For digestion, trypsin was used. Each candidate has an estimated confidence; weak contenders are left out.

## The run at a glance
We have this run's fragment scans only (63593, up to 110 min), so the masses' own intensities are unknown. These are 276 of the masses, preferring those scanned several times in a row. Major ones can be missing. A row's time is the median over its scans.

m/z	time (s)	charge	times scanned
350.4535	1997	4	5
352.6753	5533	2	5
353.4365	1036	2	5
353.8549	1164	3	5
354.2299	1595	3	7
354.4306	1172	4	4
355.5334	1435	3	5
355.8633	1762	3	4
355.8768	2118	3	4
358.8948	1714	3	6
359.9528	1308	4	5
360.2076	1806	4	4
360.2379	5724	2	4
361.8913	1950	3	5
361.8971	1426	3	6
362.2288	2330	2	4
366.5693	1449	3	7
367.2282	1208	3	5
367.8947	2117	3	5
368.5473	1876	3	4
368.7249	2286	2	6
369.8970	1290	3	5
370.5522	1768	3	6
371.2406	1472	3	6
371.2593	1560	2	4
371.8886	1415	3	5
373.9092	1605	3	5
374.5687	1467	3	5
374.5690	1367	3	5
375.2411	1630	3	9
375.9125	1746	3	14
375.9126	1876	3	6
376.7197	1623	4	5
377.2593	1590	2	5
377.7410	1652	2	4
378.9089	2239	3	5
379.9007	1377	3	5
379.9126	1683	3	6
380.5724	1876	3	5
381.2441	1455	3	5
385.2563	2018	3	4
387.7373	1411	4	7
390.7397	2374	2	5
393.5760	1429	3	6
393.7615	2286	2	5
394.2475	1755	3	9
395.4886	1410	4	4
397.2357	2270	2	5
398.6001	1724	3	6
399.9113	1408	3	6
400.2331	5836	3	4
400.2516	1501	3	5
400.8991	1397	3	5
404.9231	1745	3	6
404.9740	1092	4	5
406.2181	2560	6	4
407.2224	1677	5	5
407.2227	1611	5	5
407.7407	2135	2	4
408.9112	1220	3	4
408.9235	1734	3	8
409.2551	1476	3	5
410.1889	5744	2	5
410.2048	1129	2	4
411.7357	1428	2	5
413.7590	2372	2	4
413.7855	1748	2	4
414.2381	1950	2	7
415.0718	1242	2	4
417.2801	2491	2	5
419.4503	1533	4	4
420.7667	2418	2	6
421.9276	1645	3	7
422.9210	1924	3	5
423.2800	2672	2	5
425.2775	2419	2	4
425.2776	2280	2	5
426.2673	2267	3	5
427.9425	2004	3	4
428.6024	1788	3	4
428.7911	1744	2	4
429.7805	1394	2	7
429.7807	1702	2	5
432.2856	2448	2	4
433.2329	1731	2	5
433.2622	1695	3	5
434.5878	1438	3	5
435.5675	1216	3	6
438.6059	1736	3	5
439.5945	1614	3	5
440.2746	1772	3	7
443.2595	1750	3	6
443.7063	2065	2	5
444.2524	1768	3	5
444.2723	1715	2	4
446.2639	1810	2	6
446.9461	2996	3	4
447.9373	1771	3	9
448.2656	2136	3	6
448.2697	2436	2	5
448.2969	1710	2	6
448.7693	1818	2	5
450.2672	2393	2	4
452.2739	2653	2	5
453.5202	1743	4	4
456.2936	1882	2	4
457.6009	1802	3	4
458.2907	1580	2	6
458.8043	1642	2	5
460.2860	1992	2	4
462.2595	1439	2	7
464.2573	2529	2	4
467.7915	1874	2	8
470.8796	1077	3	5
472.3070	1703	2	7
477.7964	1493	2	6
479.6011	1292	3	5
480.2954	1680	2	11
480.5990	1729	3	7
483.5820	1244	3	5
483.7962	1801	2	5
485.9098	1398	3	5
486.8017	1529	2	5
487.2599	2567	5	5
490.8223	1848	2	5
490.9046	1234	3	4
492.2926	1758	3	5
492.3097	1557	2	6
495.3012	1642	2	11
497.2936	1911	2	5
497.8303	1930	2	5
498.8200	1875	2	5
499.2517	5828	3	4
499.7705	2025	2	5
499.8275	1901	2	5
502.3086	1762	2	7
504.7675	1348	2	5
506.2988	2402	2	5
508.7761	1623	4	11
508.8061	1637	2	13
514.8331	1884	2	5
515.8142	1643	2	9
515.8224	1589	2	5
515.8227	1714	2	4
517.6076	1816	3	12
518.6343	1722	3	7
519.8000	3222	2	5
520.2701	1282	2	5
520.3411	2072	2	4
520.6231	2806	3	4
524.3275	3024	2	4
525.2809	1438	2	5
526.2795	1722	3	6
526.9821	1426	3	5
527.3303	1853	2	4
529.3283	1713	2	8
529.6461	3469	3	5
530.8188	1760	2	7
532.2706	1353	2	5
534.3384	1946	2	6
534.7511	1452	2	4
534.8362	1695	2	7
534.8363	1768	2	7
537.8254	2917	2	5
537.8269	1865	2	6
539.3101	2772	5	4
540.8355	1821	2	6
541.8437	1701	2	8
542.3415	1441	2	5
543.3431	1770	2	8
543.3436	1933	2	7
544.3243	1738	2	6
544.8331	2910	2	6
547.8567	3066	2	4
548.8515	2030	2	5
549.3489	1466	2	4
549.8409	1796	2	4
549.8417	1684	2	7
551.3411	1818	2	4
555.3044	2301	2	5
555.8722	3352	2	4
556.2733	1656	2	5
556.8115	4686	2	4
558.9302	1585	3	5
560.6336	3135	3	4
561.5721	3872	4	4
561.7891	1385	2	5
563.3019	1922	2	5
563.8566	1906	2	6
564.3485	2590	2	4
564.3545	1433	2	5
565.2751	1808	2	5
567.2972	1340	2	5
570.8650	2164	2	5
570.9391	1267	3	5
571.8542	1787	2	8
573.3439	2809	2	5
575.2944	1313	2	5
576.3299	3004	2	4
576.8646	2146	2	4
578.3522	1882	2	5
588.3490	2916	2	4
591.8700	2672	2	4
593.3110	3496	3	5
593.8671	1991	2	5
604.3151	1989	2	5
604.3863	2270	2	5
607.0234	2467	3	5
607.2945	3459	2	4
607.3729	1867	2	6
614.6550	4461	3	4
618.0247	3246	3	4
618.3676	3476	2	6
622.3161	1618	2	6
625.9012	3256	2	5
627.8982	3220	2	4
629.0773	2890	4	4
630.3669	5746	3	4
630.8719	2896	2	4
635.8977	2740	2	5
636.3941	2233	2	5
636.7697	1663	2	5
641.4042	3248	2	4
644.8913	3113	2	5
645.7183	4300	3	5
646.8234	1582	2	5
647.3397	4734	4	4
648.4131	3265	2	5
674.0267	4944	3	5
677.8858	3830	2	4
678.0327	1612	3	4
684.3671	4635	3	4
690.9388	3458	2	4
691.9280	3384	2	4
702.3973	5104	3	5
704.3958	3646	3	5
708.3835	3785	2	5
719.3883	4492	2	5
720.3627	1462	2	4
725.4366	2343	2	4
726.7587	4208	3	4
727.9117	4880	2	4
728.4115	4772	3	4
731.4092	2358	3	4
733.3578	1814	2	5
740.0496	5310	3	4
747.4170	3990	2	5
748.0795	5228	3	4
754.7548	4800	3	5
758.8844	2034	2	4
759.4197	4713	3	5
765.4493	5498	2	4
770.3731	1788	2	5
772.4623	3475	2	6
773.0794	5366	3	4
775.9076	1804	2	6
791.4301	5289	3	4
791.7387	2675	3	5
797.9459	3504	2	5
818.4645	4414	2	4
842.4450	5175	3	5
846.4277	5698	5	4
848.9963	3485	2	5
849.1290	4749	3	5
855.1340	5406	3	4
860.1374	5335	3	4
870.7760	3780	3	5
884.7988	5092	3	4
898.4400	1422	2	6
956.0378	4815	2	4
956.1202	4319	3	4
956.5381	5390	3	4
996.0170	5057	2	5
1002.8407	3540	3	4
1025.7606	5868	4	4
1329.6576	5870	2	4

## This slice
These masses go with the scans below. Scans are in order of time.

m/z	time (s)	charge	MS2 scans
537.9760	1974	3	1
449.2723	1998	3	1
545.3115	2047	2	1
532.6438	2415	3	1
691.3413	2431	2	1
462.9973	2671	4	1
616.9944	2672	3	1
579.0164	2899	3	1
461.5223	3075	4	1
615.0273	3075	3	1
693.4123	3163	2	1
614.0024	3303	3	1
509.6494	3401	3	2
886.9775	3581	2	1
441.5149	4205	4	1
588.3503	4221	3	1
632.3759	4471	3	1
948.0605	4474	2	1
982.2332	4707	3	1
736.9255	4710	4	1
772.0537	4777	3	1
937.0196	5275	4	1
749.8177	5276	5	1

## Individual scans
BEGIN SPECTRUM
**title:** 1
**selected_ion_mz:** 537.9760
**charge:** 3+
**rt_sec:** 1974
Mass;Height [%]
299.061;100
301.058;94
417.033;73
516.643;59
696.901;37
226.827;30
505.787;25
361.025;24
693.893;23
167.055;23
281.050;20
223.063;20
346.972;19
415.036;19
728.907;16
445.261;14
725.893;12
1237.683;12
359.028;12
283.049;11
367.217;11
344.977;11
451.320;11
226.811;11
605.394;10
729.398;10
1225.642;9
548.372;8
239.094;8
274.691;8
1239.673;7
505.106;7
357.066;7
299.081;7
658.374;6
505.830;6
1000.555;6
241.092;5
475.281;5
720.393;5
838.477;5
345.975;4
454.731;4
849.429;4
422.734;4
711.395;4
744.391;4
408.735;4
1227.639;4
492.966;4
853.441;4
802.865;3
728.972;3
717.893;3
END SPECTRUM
Assigned peaks: {"451.320": "y_1", "548.372": "y_2", "274.691": "y_2^2+", "605.394": "y_3", "454.731": "b_5^2+", "744.391": "b_4-NH3", "1000.555": "b_7-CH4SO", "516.643": "precursor-CH4SO^3+"}
Proposed sequence: (+304.21)-RGENM(+15.99)VGPK(+304.21) [fairly high, 90%]

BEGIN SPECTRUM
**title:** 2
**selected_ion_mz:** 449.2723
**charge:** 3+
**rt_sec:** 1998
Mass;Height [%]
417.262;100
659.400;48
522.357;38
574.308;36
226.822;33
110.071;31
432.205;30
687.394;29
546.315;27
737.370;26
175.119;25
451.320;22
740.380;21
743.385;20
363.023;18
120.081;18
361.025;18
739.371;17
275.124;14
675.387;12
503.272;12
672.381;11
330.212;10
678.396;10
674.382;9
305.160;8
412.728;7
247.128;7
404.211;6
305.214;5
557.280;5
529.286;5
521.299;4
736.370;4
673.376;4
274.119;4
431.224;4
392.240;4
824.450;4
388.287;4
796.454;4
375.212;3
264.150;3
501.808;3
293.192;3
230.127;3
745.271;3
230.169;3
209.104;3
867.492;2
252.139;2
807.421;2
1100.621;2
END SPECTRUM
Assigned peaks: {"451.320": "y_1", "522.357": "y_2", "330.212": "y_3^2+", "375.212": "b_3", "503.272": "b_4", "252.139": "b_4^2+", "574.308": "b_5", "687.394": "b_6", "824.450": "b_7", "412.728": "b_7^2+", "557.280": "b_5-NH3", "807.421": "b_7-NH3", "404.211": "b_7-NH3^2+", "546.315": "a_5", "659.400": "a_6", "796.454": "a_7", "110.071": "immonium H", "120.081": "immonium F", "305.214": "tag ion"}
Proposed sequence: RFAQAIHAK(+304.21) [high, 99%]

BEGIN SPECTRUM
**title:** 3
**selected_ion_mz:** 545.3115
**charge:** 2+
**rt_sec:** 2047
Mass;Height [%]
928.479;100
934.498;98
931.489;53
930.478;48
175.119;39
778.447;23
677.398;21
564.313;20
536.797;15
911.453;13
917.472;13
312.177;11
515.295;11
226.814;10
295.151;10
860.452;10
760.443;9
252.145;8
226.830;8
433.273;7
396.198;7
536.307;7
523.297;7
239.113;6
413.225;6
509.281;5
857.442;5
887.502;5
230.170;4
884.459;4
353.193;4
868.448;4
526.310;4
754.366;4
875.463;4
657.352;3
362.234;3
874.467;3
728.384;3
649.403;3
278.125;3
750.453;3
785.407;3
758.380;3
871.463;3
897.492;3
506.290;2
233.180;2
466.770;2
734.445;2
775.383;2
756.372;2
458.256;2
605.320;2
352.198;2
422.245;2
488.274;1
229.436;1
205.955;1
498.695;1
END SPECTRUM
Assigned peaks: {"175.119": "y_1", "312.177": "y_2", "413.225": "y_3", "526.310": "y_4", "657.352": "y_5", "728.384": "y_6", "362.234": "b_1", "433.273": "b_2", "564.313": "b_3", "677.398": "b_4", "778.447": "b_5", "458.256": "b_6^2+", "295.151": "y_2-NH3", "396.198": "y_3-NH3", "509.281": "y_4-NH3", "897.492": "b_6-H2O", "649.403": "a_4", "750.453": "a_5", "536.307": "precursor-H2O^2+", "536.797": "precursor-NH3^2+", "352.198": "int. LTH"}
Proposed sequence: (+304.21)-GAMLTHR [high, 99%]

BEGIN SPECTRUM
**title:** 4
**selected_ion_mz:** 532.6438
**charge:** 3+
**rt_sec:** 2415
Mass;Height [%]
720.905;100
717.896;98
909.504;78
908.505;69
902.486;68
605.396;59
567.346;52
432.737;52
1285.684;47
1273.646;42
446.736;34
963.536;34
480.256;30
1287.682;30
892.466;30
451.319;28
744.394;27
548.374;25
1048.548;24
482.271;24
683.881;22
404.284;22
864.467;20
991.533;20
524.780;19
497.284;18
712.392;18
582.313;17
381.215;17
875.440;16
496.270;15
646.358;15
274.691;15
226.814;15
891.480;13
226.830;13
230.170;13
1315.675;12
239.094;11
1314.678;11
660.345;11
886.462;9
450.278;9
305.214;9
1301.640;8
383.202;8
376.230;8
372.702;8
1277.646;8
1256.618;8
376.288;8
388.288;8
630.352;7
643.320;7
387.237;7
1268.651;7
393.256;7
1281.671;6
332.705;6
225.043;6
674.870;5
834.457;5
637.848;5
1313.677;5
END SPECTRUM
Against scan 1, the neutral mass is about 16.00 Da lighter. Recurring here: scan 1's y_1, y_2, y_2^2+ and y_3. Moved by the same mass, divided by the ion's charge: scan 1's b_5^2+ to 446.736.
Assigned peaks: {"451.319": "y_1", "548.374": "y_2", "274.691": "y_2^2+", "605.396": "y_3", "381.215": "b_4^2+", "892.466": "b_5", "446.736": "b_5^2+", "991.533": "b_6", "496.270": "b_6^2+", "1048.548": "b_7", "524.780": "b_7^2+", "630.352": "b_3-NH3", "744.394": "b_4-NH3", "372.702": "b_4-NH3^2+", "875.440": "b_5-NH3", "864.467": "a_5", "963.536": "a_6", "305.214": "tag ion"}
Proposed sequence: (+304.21)-RGENMVGPK(+304.21) [high, 99%]

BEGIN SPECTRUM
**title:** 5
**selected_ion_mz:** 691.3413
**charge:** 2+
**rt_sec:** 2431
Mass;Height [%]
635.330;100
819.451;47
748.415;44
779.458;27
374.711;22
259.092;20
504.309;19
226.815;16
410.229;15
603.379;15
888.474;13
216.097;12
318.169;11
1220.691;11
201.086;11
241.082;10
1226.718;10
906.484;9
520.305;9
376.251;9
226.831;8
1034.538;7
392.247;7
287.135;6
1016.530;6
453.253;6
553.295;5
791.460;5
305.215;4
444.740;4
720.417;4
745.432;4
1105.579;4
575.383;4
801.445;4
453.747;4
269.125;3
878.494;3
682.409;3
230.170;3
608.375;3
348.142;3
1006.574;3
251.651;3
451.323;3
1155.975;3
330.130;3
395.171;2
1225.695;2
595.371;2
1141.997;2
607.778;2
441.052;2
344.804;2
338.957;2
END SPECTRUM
Assigned peaks: {"348.142": "y_3", "392.247": "b_1", "520.305": "b_2", "635.330": "b_3", "748.415": "b_4", "819.451": "b_5", "906.484": "b_6", "1034.538": "b_7", "1105.579": "b_8", "259.092": "y_2-H2O", "330.130": "y_3-H2O", "801.445": "b_5-H2O", "888.474": "b_6-H2O", "1016.530": "b_7-H2O", "720.417": "a_4", "791.460": "a_5", "878.494": "a_6", "201.086": "int. AE", "216.097": "int. SQ", "269.125": "int. ASQ-H2O", "287.135": "int. ASQ", "305.215": "tag ion"}
Proposed sequence: (+304.21)-SQDLASQAEE [high, 99%]

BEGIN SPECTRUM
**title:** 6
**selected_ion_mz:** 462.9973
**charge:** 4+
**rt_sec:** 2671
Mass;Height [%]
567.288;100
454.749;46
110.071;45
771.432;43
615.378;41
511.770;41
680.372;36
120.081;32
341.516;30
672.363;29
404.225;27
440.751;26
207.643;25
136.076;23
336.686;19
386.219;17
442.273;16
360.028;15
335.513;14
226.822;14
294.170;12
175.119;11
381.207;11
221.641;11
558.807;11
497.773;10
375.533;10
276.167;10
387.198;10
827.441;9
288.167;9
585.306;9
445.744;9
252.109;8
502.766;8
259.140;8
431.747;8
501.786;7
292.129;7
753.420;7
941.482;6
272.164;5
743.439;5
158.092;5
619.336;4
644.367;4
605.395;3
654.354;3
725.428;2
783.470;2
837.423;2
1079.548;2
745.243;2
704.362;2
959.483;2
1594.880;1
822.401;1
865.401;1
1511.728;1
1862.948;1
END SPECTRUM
Assigned peaks: {"175.119": "y_1", "276.167": "y_2", "404.225": "y_3", "567.288": "y_4", "680.372": "y_5", "827.441": "y_6", "941.482": "y_7", "442.273": "b_1", "221.641": "b_1^2+", "272.164": "b_2^2+", "672.363": "b_3", "336.686": "b_3^2+", "771.432": "b_4", "386.219": "b_4^2+", "454.749": "b_5^2+", "511.770": "b_6^2+", "341.516": "b_6^3+", "585.306": "b_7^2+", "158.092": "y_1-NH3", "259.140": "y_2-NH3", "387.198": "y_3-NH3", "654.354": "b_3-H2O", "753.420": "b_4-H2O", "445.744": "b_5-H2O^2+", "502.766": "b_6-H2O^2+", "644.367": "a_3", "743.439": "a_4", "252.109": "int. HN", "292.129": "int. YQ", "110.071": "immonium H", "120.081": "immonium F", "136.076": "immonium Y"}
Proposed sequence: (+304.21)-HTEVHNFIYQTR [high, 99%]

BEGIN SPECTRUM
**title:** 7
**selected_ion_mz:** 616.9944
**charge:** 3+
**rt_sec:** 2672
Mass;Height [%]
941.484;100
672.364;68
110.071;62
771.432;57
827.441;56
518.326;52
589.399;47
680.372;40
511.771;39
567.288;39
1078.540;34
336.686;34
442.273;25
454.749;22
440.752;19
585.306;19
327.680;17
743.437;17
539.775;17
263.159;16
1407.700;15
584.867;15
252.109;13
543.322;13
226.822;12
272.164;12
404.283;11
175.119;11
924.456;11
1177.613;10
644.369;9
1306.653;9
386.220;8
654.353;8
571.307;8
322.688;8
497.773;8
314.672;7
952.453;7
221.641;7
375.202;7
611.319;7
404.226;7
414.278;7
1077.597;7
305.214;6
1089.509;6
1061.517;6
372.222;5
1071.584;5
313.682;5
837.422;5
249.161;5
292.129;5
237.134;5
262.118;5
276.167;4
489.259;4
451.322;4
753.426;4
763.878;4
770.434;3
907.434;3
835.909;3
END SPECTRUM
Same neutral mass as scan 6, in a different charge state and at about the same time. The peaks in common include that scan's b_7^2+, y_1, y_2, y_3, y_4, y_5, y_6 and y_7.
Assigned peaks: {"175.119": "y_1", "276.167": "y_2", "404.226": "y_3", "567.288": "y_4", "680.372": "y_5", "827.441": "y_6", "941.484": "y_7", "1078.540": "y_8", "539.775": "y_8^2+", "1177.613": "y_9", "1306.653": "y_10", "1407.700": "y_11", "442.273": "b_1", "221.641": "b_1^2+", "543.322": "b_2", "272.164": "b_2^2+", "672.364": "b_3", "336.686": "b_3^2+", "771.432": "b_4", "386.220": "b_4^2+", "454.749": "b_5^2+", "511.771": "b_6^2+", "585.306": "b_7^2+", "924.456": "y_7-NH3", "1061.517": "y_8-NH3", "263.159": "b_2-H2O^2+", "654.353": "b_3-H2O", "327.680": "b_3-H2O^2+", "753.426": "b_4-H2O", "414.278": "a_1", "644.369": "a_3", "743.437": "a_4", "611.319": "precursor-NH3^3+", "237.134": "int. VH", "252.109": "int. HN", "262.118": "int. NF", "292.129": "int. YQ", "375.202": "int. NFI", "110.071": "immonium H", "305.214": "tag ion"}
Proposed sequence: (+304.21)-HTEVHNFIYQTR [high, 99%]

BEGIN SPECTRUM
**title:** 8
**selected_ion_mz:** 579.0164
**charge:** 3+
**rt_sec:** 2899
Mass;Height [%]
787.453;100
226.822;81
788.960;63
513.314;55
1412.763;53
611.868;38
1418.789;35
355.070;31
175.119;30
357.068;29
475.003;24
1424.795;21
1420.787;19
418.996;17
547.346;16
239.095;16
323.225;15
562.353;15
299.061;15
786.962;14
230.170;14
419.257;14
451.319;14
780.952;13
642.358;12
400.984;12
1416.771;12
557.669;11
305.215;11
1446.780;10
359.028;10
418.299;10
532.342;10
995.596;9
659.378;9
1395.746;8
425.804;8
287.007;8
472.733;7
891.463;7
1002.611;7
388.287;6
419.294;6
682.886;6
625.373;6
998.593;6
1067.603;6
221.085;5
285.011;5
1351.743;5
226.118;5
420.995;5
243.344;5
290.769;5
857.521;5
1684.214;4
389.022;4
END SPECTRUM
Assigned peaks: {"175.119": "y_1", "513.314": "y_4", "642.358": "y_5", "659.378": "y_8^2+", "418.299": "b_1", "425.804": "b_2^2+", "547.346": "b_4^2+", "611.868": "b_5^2+", "305.215": "tag ion"}
Proposed sequence: (+304.21)-LK(+304.21)NEQ(+0.98)PQIR [high, 99%]

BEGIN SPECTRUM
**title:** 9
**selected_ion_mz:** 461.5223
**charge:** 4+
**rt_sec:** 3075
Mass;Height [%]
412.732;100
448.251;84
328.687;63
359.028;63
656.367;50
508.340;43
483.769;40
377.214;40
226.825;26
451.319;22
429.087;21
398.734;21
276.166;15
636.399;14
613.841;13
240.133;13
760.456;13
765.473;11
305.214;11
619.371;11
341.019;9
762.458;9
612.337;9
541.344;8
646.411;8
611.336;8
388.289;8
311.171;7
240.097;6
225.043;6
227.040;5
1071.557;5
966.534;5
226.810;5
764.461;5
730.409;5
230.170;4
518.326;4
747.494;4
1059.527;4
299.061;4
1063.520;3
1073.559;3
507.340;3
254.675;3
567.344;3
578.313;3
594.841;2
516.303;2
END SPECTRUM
Assigned peaks: {"451.319": "y_1", "508.340": "y_2", "254.675": "y_2^2+", "636.399": "y_3", "764.461": "y_4", "541.344": "b_2", "656.367": "b_3", "328.687": "b_3^2+", "377.214": "b_4^2+", "412.732": "b_5^2+", "448.251": "b_6^2+", "966.534": "b_7", "483.769": "b_7^2+", "619.371": "y_3-NH3", "240.133": "int. PAA", "311.171": "int. PAAA", "305.214": "tag ion"}
Proposed sequence: (+304.21)-HVDPAAAIQQGK(+304.21) [high, 99%]

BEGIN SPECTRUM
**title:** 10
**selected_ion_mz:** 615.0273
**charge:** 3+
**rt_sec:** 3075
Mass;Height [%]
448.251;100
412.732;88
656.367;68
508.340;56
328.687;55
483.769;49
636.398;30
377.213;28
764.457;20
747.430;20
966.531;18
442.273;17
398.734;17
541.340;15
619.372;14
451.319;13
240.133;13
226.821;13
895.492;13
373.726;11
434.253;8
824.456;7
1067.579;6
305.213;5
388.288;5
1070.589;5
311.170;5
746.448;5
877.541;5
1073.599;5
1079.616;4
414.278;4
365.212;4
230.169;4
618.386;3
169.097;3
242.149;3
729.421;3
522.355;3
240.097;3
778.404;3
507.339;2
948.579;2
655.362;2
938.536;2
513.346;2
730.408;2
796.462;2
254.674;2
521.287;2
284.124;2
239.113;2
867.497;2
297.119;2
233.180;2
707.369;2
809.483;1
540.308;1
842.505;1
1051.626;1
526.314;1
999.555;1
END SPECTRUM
Same neutral mass as scan 9, at another charge and at about the same time. Recurring here: that scan's b_6^2+, b_7, b_7^2+, y_1, y_2, y_2^2+, y_3 and y_4.
Assigned peaks: {"451.319": "y_1", "508.340": "y_2", "254.674": "y_2^2+", "636.398": "y_3", "764.457": "y_4", "877.541": "y_5", "948.579": "y_6", "442.273": "b_1", "541.340": "b_2", "656.367": "b_3", "328.687": "b_3^2+", "377.213": "b_4^2+", "824.456": "b_5", "412.732": "b_5^2+", "895.492": "b_6", "448.251": "b_6^2+", "966.531": "b_7", "483.769": "b_7^2+", "1079.616": "b_8", "540.308": "b_8^2+", "618.386": "y_3-H2O", "619.372": "y_3-NH3", "746.448": "y_4-H2O", "747.430": "y_4-NH3", "414.278": "a_1", "513.346": "a_2", "796.462": "a_5", "867.497": "a_6", "938.536": "a_7", "1051.626": "a_8", "169.097": "int. PA", "240.133": "int. PAA", "242.149": "int. IQ", "284.124": "int. DPA", "311.170": "int. PAAA", "305.213": "tag ion"}
Proposed sequence: (+304.21)-HVDPAAAIQQGK(+304.21) [high, 99%]

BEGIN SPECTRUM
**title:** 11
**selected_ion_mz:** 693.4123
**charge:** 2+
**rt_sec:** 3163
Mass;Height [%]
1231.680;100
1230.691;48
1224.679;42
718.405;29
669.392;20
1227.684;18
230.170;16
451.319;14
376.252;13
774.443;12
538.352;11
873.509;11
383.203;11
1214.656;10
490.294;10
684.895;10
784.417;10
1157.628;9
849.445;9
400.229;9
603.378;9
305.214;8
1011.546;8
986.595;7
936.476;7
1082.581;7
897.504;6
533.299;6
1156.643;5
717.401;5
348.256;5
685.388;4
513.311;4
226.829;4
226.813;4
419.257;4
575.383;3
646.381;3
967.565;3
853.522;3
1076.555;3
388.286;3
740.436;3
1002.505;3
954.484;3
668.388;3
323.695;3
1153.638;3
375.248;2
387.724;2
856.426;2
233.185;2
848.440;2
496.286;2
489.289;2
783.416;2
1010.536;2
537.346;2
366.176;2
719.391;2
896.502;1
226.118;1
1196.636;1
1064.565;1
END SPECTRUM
Assigned peaks: {"400.229": "y_3", "513.311": "y_4", "740.436": "y_6", "853.522": "y_7", "967.565": "y_8", "419.257": "b_1", "533.299": "b_2", "646.381": "b_3", "774.443": "b_4", "873.509": "b_5", "986.595": "b_6", "383.203": "y_3-NH3", "496.286": "y_4-NH3", "684.895": "precursor-NH3^2+", "305.214": "tag ion"}
Proposed sequence: (+304.21)-NNLQVLPQR [high, 99%]
Probable co-eluting peptide: (+304.21)-ANLDMSK(+304.21) (2+, m/z 693.90): y_1 451.319, b_2 490.294, y_2 538.352, b_3 603.378, y_3 669.392, b_4 718.405, y_4 784.417, b_5 849.445, y_5 897.504, b_6 936.476, y_6 1011.546

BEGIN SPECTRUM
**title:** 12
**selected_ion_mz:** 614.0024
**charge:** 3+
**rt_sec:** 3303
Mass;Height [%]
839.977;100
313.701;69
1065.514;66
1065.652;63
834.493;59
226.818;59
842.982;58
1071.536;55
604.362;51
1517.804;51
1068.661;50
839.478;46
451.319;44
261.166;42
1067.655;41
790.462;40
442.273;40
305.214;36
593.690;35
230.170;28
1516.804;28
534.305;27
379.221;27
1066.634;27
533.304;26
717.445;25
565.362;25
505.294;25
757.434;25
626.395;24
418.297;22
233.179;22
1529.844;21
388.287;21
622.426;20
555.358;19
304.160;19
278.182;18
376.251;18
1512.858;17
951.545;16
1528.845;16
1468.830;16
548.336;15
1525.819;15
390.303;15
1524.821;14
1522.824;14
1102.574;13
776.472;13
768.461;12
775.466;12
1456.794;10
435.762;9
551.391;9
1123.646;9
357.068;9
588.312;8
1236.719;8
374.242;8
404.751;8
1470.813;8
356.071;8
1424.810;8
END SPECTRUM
Assigned peaks: {"451.319": "y_1", "565.362": "y_2", "442.273": "b_1", "555.358": "b_2", "278.182": "b_2^2+", "626.395": "b_3", "313.701": "b_3^2+", "757.434": "b_4", "379.221": "b_4^2+", "435.762": "b_5^2+", "548.336": "y_2-NH3", "305.214": "tag ion"}
Proposed sequence: (+304.21)-HIAMLEEM(+15.99)NK(+304.21) [high, 99%]

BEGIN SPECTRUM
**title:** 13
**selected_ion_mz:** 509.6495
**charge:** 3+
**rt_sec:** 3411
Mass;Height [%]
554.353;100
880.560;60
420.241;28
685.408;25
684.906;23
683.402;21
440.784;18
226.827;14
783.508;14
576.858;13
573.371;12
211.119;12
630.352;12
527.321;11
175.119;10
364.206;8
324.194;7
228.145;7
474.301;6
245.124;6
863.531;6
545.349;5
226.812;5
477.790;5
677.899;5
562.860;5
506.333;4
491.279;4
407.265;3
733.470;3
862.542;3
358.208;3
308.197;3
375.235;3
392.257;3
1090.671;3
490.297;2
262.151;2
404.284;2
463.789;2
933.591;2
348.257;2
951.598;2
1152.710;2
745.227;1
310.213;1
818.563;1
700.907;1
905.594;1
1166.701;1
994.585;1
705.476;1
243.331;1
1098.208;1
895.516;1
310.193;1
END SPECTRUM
Assigned peaks: {"175.119": "y_1", "262.151": "y_2", "375.235": "y_3", "474.301": "y_4", "573.371": "y_5", "783.508": "y_7", "392.257": "y_7^2+", "880.560": "y_8", "440.784": "y_8^2+", "554.353": "y_10^2+", "420.241": "b_1", "491.279": "b_2", "324.194": "b_3^2+", "477.790": "b_6^2+", "527.321": "b_7^2+", "1152.710": "b_8", "576.858": "b_8^2+", "245.124": "y_2-NH3", "358.208": "y_3-NH3", "863.531": "y_8-NH3", "1090.671": "y_10-NH3", "545.349": "y_10-H2O^2+", "630.352": "b_3-NH3", "364.206": "b_4-NH3^2+", "228.145": "int. AR", "308.197": "int. PPL", "310.213": "int. PLV", "407.265": "int. PPLV", "506.333": "int. PPLVV"}
Proposed sequence: (+304.21)-DARPPLVVISR [high, 99%]

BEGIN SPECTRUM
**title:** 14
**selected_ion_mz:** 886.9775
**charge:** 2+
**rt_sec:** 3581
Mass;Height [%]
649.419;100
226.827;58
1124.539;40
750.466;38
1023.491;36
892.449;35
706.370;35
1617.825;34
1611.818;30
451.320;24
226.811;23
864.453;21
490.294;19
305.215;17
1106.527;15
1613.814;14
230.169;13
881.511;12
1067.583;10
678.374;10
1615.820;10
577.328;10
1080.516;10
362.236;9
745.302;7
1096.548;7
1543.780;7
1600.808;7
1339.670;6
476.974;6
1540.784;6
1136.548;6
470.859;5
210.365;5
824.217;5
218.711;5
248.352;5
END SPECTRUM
Assigned peaks: {"451.320": "y_1", "649.419": "y_3", "750.466": "y_4", "881.511": "y_5", "1067.583": "y_6", "362.236": "b_1", "490.294": "b_2", "577.328": "b_3", "706.370": "b_4", "892.449": "b_5", "1023.491": "b_6", "1124.539": "b_7", "1106.527": "b_7-H2O", "678.374": "a_4", "864.453": "a_5", "1096.548": "a_7", "305.215": "tag ion"}
Proposed sequence: (+304.21)-GQSEWMTPTK(+304.21) [high, 99%]

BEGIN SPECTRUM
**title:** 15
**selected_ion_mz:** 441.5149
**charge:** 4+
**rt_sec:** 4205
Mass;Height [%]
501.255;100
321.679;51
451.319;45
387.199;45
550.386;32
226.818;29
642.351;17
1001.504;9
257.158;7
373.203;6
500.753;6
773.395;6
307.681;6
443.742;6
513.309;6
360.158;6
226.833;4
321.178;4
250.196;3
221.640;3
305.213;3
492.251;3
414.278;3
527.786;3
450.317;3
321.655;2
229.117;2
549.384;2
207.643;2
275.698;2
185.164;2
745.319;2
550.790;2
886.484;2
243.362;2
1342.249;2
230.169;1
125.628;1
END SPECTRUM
Assigned peaks: {"451.319": "y_1", "550.386": "y_2", "275.698": "y_2^2+", "221.640": "b_1^2+", "513.309": "b_2", "257.158": "b_2^2+", "642.351": "b_3", "321.679": "b_3^2+", "773.395": "b_4", "387.199": "b_4^2+", "886.484": "b_5", "443.742": "b_5^2+", "1001.504": "b_6", "501.255": "b_6^2+", "550.790": "b_7^2+", "492.251": "b_6-H2O^2+", "414.278": "a_1", "229.117": "int. LD", "360.158": "int. MLD", "305.213": "tag ion"}
Proposed sequence: (+304.21)-HAEMLDVIVK(+304.21) [high, 99%]

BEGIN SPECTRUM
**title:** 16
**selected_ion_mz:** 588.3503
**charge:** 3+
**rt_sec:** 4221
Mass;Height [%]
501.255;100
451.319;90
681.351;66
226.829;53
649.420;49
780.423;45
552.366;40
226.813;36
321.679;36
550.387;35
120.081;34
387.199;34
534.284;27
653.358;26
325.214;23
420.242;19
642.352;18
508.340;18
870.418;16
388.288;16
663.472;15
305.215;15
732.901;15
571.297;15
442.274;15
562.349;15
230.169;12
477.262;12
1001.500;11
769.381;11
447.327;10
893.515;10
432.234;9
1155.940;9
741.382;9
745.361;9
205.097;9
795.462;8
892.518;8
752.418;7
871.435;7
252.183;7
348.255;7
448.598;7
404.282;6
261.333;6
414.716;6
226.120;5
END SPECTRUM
The same neutral mass as scan 15, in a different charge state and at about the same time. The peaks in common include scan 15's b_3, b_3^2+, b_4^2+, b_6, b_6^2+, y_1 and y_2.
Assigned peaks: {"451.319": "y_1", "550.387": "y_2", "663.472": "y_3", "442.274": "b_1", "642.352": "b_3", "321.679": "b_3^2+", "387.199": "b_4^2+", "1001.500": "b_6", "501.255": "b_6^2+", "305.215": "tag ion"}
Proposed sequence: (+304.21)-HAEMLDVIVK(+304.21) [high, 99%]

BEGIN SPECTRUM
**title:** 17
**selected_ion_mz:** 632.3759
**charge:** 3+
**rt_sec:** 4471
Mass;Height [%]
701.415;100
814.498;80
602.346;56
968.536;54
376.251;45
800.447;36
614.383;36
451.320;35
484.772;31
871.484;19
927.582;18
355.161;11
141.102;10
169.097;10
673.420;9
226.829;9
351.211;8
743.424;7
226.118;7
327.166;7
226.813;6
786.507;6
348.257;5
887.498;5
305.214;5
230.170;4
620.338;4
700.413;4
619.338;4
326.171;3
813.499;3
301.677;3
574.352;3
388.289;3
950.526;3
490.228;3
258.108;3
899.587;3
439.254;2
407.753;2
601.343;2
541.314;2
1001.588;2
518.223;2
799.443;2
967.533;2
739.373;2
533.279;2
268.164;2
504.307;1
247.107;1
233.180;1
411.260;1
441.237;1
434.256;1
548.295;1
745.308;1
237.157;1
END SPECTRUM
Assigned peaks: {"451.320": "y_1", "614.383": "y_2", "743.424": "y_3", "800.447": "y_4", "871.484": "y_5", "968.536": "y_6", "484.772": "y_6^2+", "541.314": "y_7^2+", "376.251": "b_1", "602.346": "b_3", "701.415": "b_4", "814.498": "b_5", "927.582": "b_6", "950.526": "y_6-H2O", "348.257": "a_1", "574.352": "a_3", "673.420": "a_4", "786.507": "a_5", "899.587": "a_6", "141.102": "int. PA-CO", "169.097": "int. PA", "226.118": "int. PAG", "258.108": "int. AGE", "326.171": "int. PEV", "355.161": "int. PAGE", "439.254": "int. PEVL", "518.223": "int. PAGEY", "305.214": "tag ion"}
Proposed sequence: (+304.21)-APEVLIPAGEYK(+304.21) [high, 99%]

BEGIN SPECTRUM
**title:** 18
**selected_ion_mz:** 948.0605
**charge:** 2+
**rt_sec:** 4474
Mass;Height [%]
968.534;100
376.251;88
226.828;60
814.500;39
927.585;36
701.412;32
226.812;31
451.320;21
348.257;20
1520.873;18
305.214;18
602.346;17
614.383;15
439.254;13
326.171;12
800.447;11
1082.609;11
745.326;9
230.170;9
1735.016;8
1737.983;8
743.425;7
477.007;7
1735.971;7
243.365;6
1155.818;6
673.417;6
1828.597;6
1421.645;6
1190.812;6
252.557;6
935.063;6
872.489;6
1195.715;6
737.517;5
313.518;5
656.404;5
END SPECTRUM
The same neutral mass as scan 17, in a different charge state and at about the same time. Recurring here: scan 17's b_4, b_5, b_6, y_1, y_2, y_3, y_4 and y_6.
Assigned peaks: {"451.320": "y_1", "614.383": "y_2", "743.425": "y_3", "800.447": "y_4", "968.534": "y_6", "376.251": "b_1", "602.346": "b_3", "701.412": "b_4", "814.500": "b_5", "927.585": "b_6", "348.257": "a_1", "673.417": "a_4", "326.171": "int. PEV", "439.254": "int. PEVL", "305.214": "tag ion"}
Proposed sequence: (+304.21)-APEVLIPAGEYK(+304.21) [high, 99%]

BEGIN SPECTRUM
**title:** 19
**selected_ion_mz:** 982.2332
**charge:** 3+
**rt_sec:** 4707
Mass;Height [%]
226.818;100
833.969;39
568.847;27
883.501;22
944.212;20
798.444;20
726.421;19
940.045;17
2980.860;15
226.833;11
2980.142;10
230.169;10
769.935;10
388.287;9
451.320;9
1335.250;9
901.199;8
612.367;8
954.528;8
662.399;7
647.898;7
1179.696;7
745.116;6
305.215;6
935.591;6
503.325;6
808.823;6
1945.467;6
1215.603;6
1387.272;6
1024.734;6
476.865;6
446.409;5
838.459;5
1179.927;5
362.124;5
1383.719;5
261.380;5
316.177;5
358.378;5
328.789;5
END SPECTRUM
Assigned peaks: {"1179.696": "y_7", "568.847": "b_5^2+", "612.367": "b_6^2+", "726.421": "b_8^2+", "769.935": "b_9^2+", "798.444": "b_10^2+", "833.969": "b_11^2+", "883.501": "b_12^2+", "940.045": "b_13^2+", "838.459": "int. K(+304.21)FEE", "305.215": "tag ion"}
Proposed sequence: (+304.21)-VK(+304.21)QGDSVESGAVLIK(+304.21)FEEP [fairly high, 90%]

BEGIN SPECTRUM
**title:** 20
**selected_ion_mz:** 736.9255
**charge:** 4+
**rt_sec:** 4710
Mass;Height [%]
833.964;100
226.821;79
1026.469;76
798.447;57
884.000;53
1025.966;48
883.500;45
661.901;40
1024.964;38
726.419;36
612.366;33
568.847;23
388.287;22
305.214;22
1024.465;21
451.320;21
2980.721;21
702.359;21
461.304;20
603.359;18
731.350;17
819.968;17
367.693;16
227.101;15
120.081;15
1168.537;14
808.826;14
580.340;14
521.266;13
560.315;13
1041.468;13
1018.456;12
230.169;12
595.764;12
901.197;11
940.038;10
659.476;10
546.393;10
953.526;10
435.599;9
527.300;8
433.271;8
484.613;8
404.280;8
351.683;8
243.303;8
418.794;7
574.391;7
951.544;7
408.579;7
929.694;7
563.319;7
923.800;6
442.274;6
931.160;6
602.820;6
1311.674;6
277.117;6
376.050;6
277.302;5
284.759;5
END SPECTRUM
The same neutral mass as scan 19, at another charge and at about the same time. Shared peaks include scan 19's b_5^2+, b_6^2+, b_8^2+, b_10^2+, b_11^2+, b_12^2+ and b_13^2+.
Assigned peaks: {"953.526": "y_5", "404.280": "b_1", "418.794": "b_2^2+", "568.847": "b_5^2+", "612.366": "b_6^2+", "661.901": "b_7^2+", "726.419": "b_8^2+", "798.447": "b_10^2+", "833.964": "b_11^2+", "883.500": "b_12^2+", "940.038": "b_13^2+", "808.826": "b_15^3+", "227.101": "y_2-H2O", "603.359": "b_6-H2O^2+", "659.476": "int. LIK(+304.21)", "120.081": "immonium F", "305.214": "tag ion", "884.000": "b_12^2+ 13C"}
Proposed sequence: (+304.21)-VK(+304.21)QGDSVESGAVLIK(+304.21)FEEP [high, 99%]

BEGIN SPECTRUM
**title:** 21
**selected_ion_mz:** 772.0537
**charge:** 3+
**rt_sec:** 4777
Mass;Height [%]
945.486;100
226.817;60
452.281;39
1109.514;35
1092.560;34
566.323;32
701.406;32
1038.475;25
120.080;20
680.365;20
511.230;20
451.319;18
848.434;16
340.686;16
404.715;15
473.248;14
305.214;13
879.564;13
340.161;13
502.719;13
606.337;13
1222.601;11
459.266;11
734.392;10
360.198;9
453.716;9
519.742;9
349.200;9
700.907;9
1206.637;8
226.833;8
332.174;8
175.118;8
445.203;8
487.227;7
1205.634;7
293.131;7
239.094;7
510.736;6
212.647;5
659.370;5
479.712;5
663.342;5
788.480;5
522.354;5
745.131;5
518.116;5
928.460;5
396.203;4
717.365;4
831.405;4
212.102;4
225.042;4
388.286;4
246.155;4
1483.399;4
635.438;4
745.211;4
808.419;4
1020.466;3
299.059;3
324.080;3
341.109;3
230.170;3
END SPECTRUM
Assigned peaks: {"175.118": "y_1", "246.155": "y_2", "360.198": "y_3", "459.266": "y_4", "606.337": "y_5", "734.392": "y_6", "848.434": "y_7", "945.486": "y_8", "473.248": "y_8^2+", "1092.560": "y_9", "1205.634": "y_10", "452.281": "b_1", "566.323": "b_2", "680.365": "b_3", "808.419": "b_4", "1038.475": "b_6", "1109.514": "b_7", "1222.601": "b_8", "717.365": "y_6-NH3", "831.405": "y_7-NH3", "928.460": "y_8-NH3", "663.342": "b_3-NH3", "1020.466": "b_6-H2O", "212.102": "int. PN", "340.161": "int. PNQ", "487.227": "int. FPNQ", "120.080": "immonium F", "305.214": "tag ion", "1206.637": "y_10 13C"}
Proposed sequence: (+304.21)-FNNQDDALFPNQFVNAR [high, 99%]

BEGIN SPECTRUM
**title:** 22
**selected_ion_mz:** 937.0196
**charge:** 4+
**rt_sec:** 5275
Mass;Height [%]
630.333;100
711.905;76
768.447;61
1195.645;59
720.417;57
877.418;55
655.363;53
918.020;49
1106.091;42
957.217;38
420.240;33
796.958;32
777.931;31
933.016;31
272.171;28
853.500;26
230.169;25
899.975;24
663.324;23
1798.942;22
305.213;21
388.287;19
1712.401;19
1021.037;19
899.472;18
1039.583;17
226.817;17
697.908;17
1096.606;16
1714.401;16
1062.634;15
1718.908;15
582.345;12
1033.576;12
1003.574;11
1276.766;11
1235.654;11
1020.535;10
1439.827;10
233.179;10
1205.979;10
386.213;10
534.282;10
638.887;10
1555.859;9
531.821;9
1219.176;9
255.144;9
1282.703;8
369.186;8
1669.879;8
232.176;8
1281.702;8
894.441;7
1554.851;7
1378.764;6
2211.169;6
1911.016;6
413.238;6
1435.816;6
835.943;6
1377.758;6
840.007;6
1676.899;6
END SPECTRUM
Assigned peaks: {"272.171": "y_2", "386.213": "y_3", "630.333": "y_5", "1062.634": "y_6", "531.821": "y_6^2+", "582.345": "y_7^2+", "1276.766": "y_8", "638.887": "y_8^2+", "1439.827": "y_9", "720.417": "y_9^2+", "1554.851": "y_10", "777.931": "y_10^2+", "1669.879": "y_11", "899.472": "y_13^2+", "1911.016": "y_14", "1020.535": "y_15^2+", "420.240": "b_1", "534.282": "b_2", "663.324": "b_3", "877.418": "b_5", "655.363": "b_6^2+", "711.905": "b_7^2+", "768.447": "b_8^2+", "796.958": "b_9^2+", "853.500": "b_10^2+", "918.020": "b_11^2+", "255.144": "y_2-NH3", "369.186": "y_3-NH3", "413.238": "int. LGLE", "305.213": "tag ion", "899.975": "y_13^2+ 13C", "1021.037": "y_15^2+ 13C", "1555.859": "y_10 13C"}
Proposed sequence: (+304.21)-DNEVDK(+304.21)ILGLEIGADDYITK(+304.21)PFNPR [high, 99%]

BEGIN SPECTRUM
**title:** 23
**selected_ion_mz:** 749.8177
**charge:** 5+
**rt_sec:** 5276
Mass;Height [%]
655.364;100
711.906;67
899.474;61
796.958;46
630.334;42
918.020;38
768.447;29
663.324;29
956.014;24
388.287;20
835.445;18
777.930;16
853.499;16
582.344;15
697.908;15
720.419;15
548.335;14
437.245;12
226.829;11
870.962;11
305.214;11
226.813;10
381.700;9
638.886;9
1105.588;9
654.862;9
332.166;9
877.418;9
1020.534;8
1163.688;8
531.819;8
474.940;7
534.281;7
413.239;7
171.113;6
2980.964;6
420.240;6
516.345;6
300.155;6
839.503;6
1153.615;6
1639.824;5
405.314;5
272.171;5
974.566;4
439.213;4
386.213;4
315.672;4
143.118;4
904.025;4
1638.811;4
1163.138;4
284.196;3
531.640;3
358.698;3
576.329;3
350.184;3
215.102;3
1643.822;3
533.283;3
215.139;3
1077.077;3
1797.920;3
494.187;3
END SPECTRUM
The same neutral mass as scan 22, at another charge and at about the same time. Shared peaks include that scan's y_5, y_6^2+, y_7^2+, y_8^2+, y_9^2+, y_10^2+, y_13^2+ and y_15^2+.
Assigned peaks: {"272.171": "y_2", "386.213": "y_3", "533.283": "y_4", "630.334": "y_5", "315.672": "y_5^2+", "531.819": "y_6^2+", "1163.688": "y_7", "582.344": "y_7^2+", "638.886": "y_8^2+", "720.419": "y_9^2+", "777.930": "y_10^2+", "835.445": "y_11^2+", "870.962": "y_12^2+", "899.474": "y_13^2+", "956.014": "y_14^2+", "1020.534": "y_15^2+", "1077.077": "y_16^2+", "1105.588": "y_17^2+", "420.240": "b_1", "534.281": "b_2", "663.324": "b_3", "877.418": "b_5", "655.364": "b_6^2+", "711.906": "b_7^2+", "768.447": "b_8^2+", "796.958": "b_9^2+", "853.499": "b_10^2+", "918.020": "b_11^2+", "974.566": "b_12^2+", "1153.615": "b_16^2+", "143.118": "int. LG-CO", "171.113": "int. LG", "215.102": "int. VD", "215.139": "int. IT", "284.196": "int. ILG", "300.155": "int. GLE", "413.239": "int. LGLE", "548.335": "int. DK(+304.21)", "305.214": "tag ion"}
Proposed sequence: (+304.21)-DNEVDK(+304.21)ILGLEIGADDYITK(+304.21)PFNPR [high, 99%]

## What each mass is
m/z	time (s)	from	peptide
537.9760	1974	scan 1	(+304.21)-RGENM(+15.99)VGPK(+304.21)
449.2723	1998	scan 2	RFAQAIHAK(+304.21)
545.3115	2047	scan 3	(+304.21)-GAMLTHR
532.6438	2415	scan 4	(+304.21)-RGENMVGPK(+304.21)
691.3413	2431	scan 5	(+304.21)-SQDLASQAEE
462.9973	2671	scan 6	(+304.21)-HTEVHNFIYQTR
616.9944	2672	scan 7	(+304.21)-HTEVHNFIYQTR
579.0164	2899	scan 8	(+304.21)-LK(+304.21)NEQ(+0.98)PQIR
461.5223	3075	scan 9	(+304.21)-HVDPAAAIQQGK(+304.21)
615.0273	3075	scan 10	(+304.21)-HVDPAAAIQQGK(+304.21)
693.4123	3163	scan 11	(+304.21)-NNLQVLPQR
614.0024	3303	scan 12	(+304.21)-HIAMLEEM(+15.99)NK(+304.21)
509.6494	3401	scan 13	(+304.21)-DARPPLVVISR
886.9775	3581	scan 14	(+304.21)-GQSEWMTPTK(+304.21)
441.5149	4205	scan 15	(+304.21)-HAEMLDVIVK(+304.21)
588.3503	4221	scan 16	(+304.21)-HAEMLDVIVK(+304.21)
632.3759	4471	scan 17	(+304.21)-APEVLIPAGEYK(+304.21)
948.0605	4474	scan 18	(+304.21)-APEVLIPAGEYK(+304.21)
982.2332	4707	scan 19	(+304.21)-VK(+304.21)QGDSVESGAVLIK(+304.21)FEEP
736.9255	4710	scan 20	(+304.21)-VK(+304.21)QGDSVESGAVLIK(+304.21)FEEP
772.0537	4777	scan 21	(+304.21)-FNNQDDALFPNQFVNAR
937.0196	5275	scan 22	(+304.21)-DNEVDK(+304.21)ILGLEIGADDYITK(+304.21)PFNPR
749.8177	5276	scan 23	(+304.21)-DNEVDK(+304.21)ILGLEIGADDYITK(+304.21)PFNPR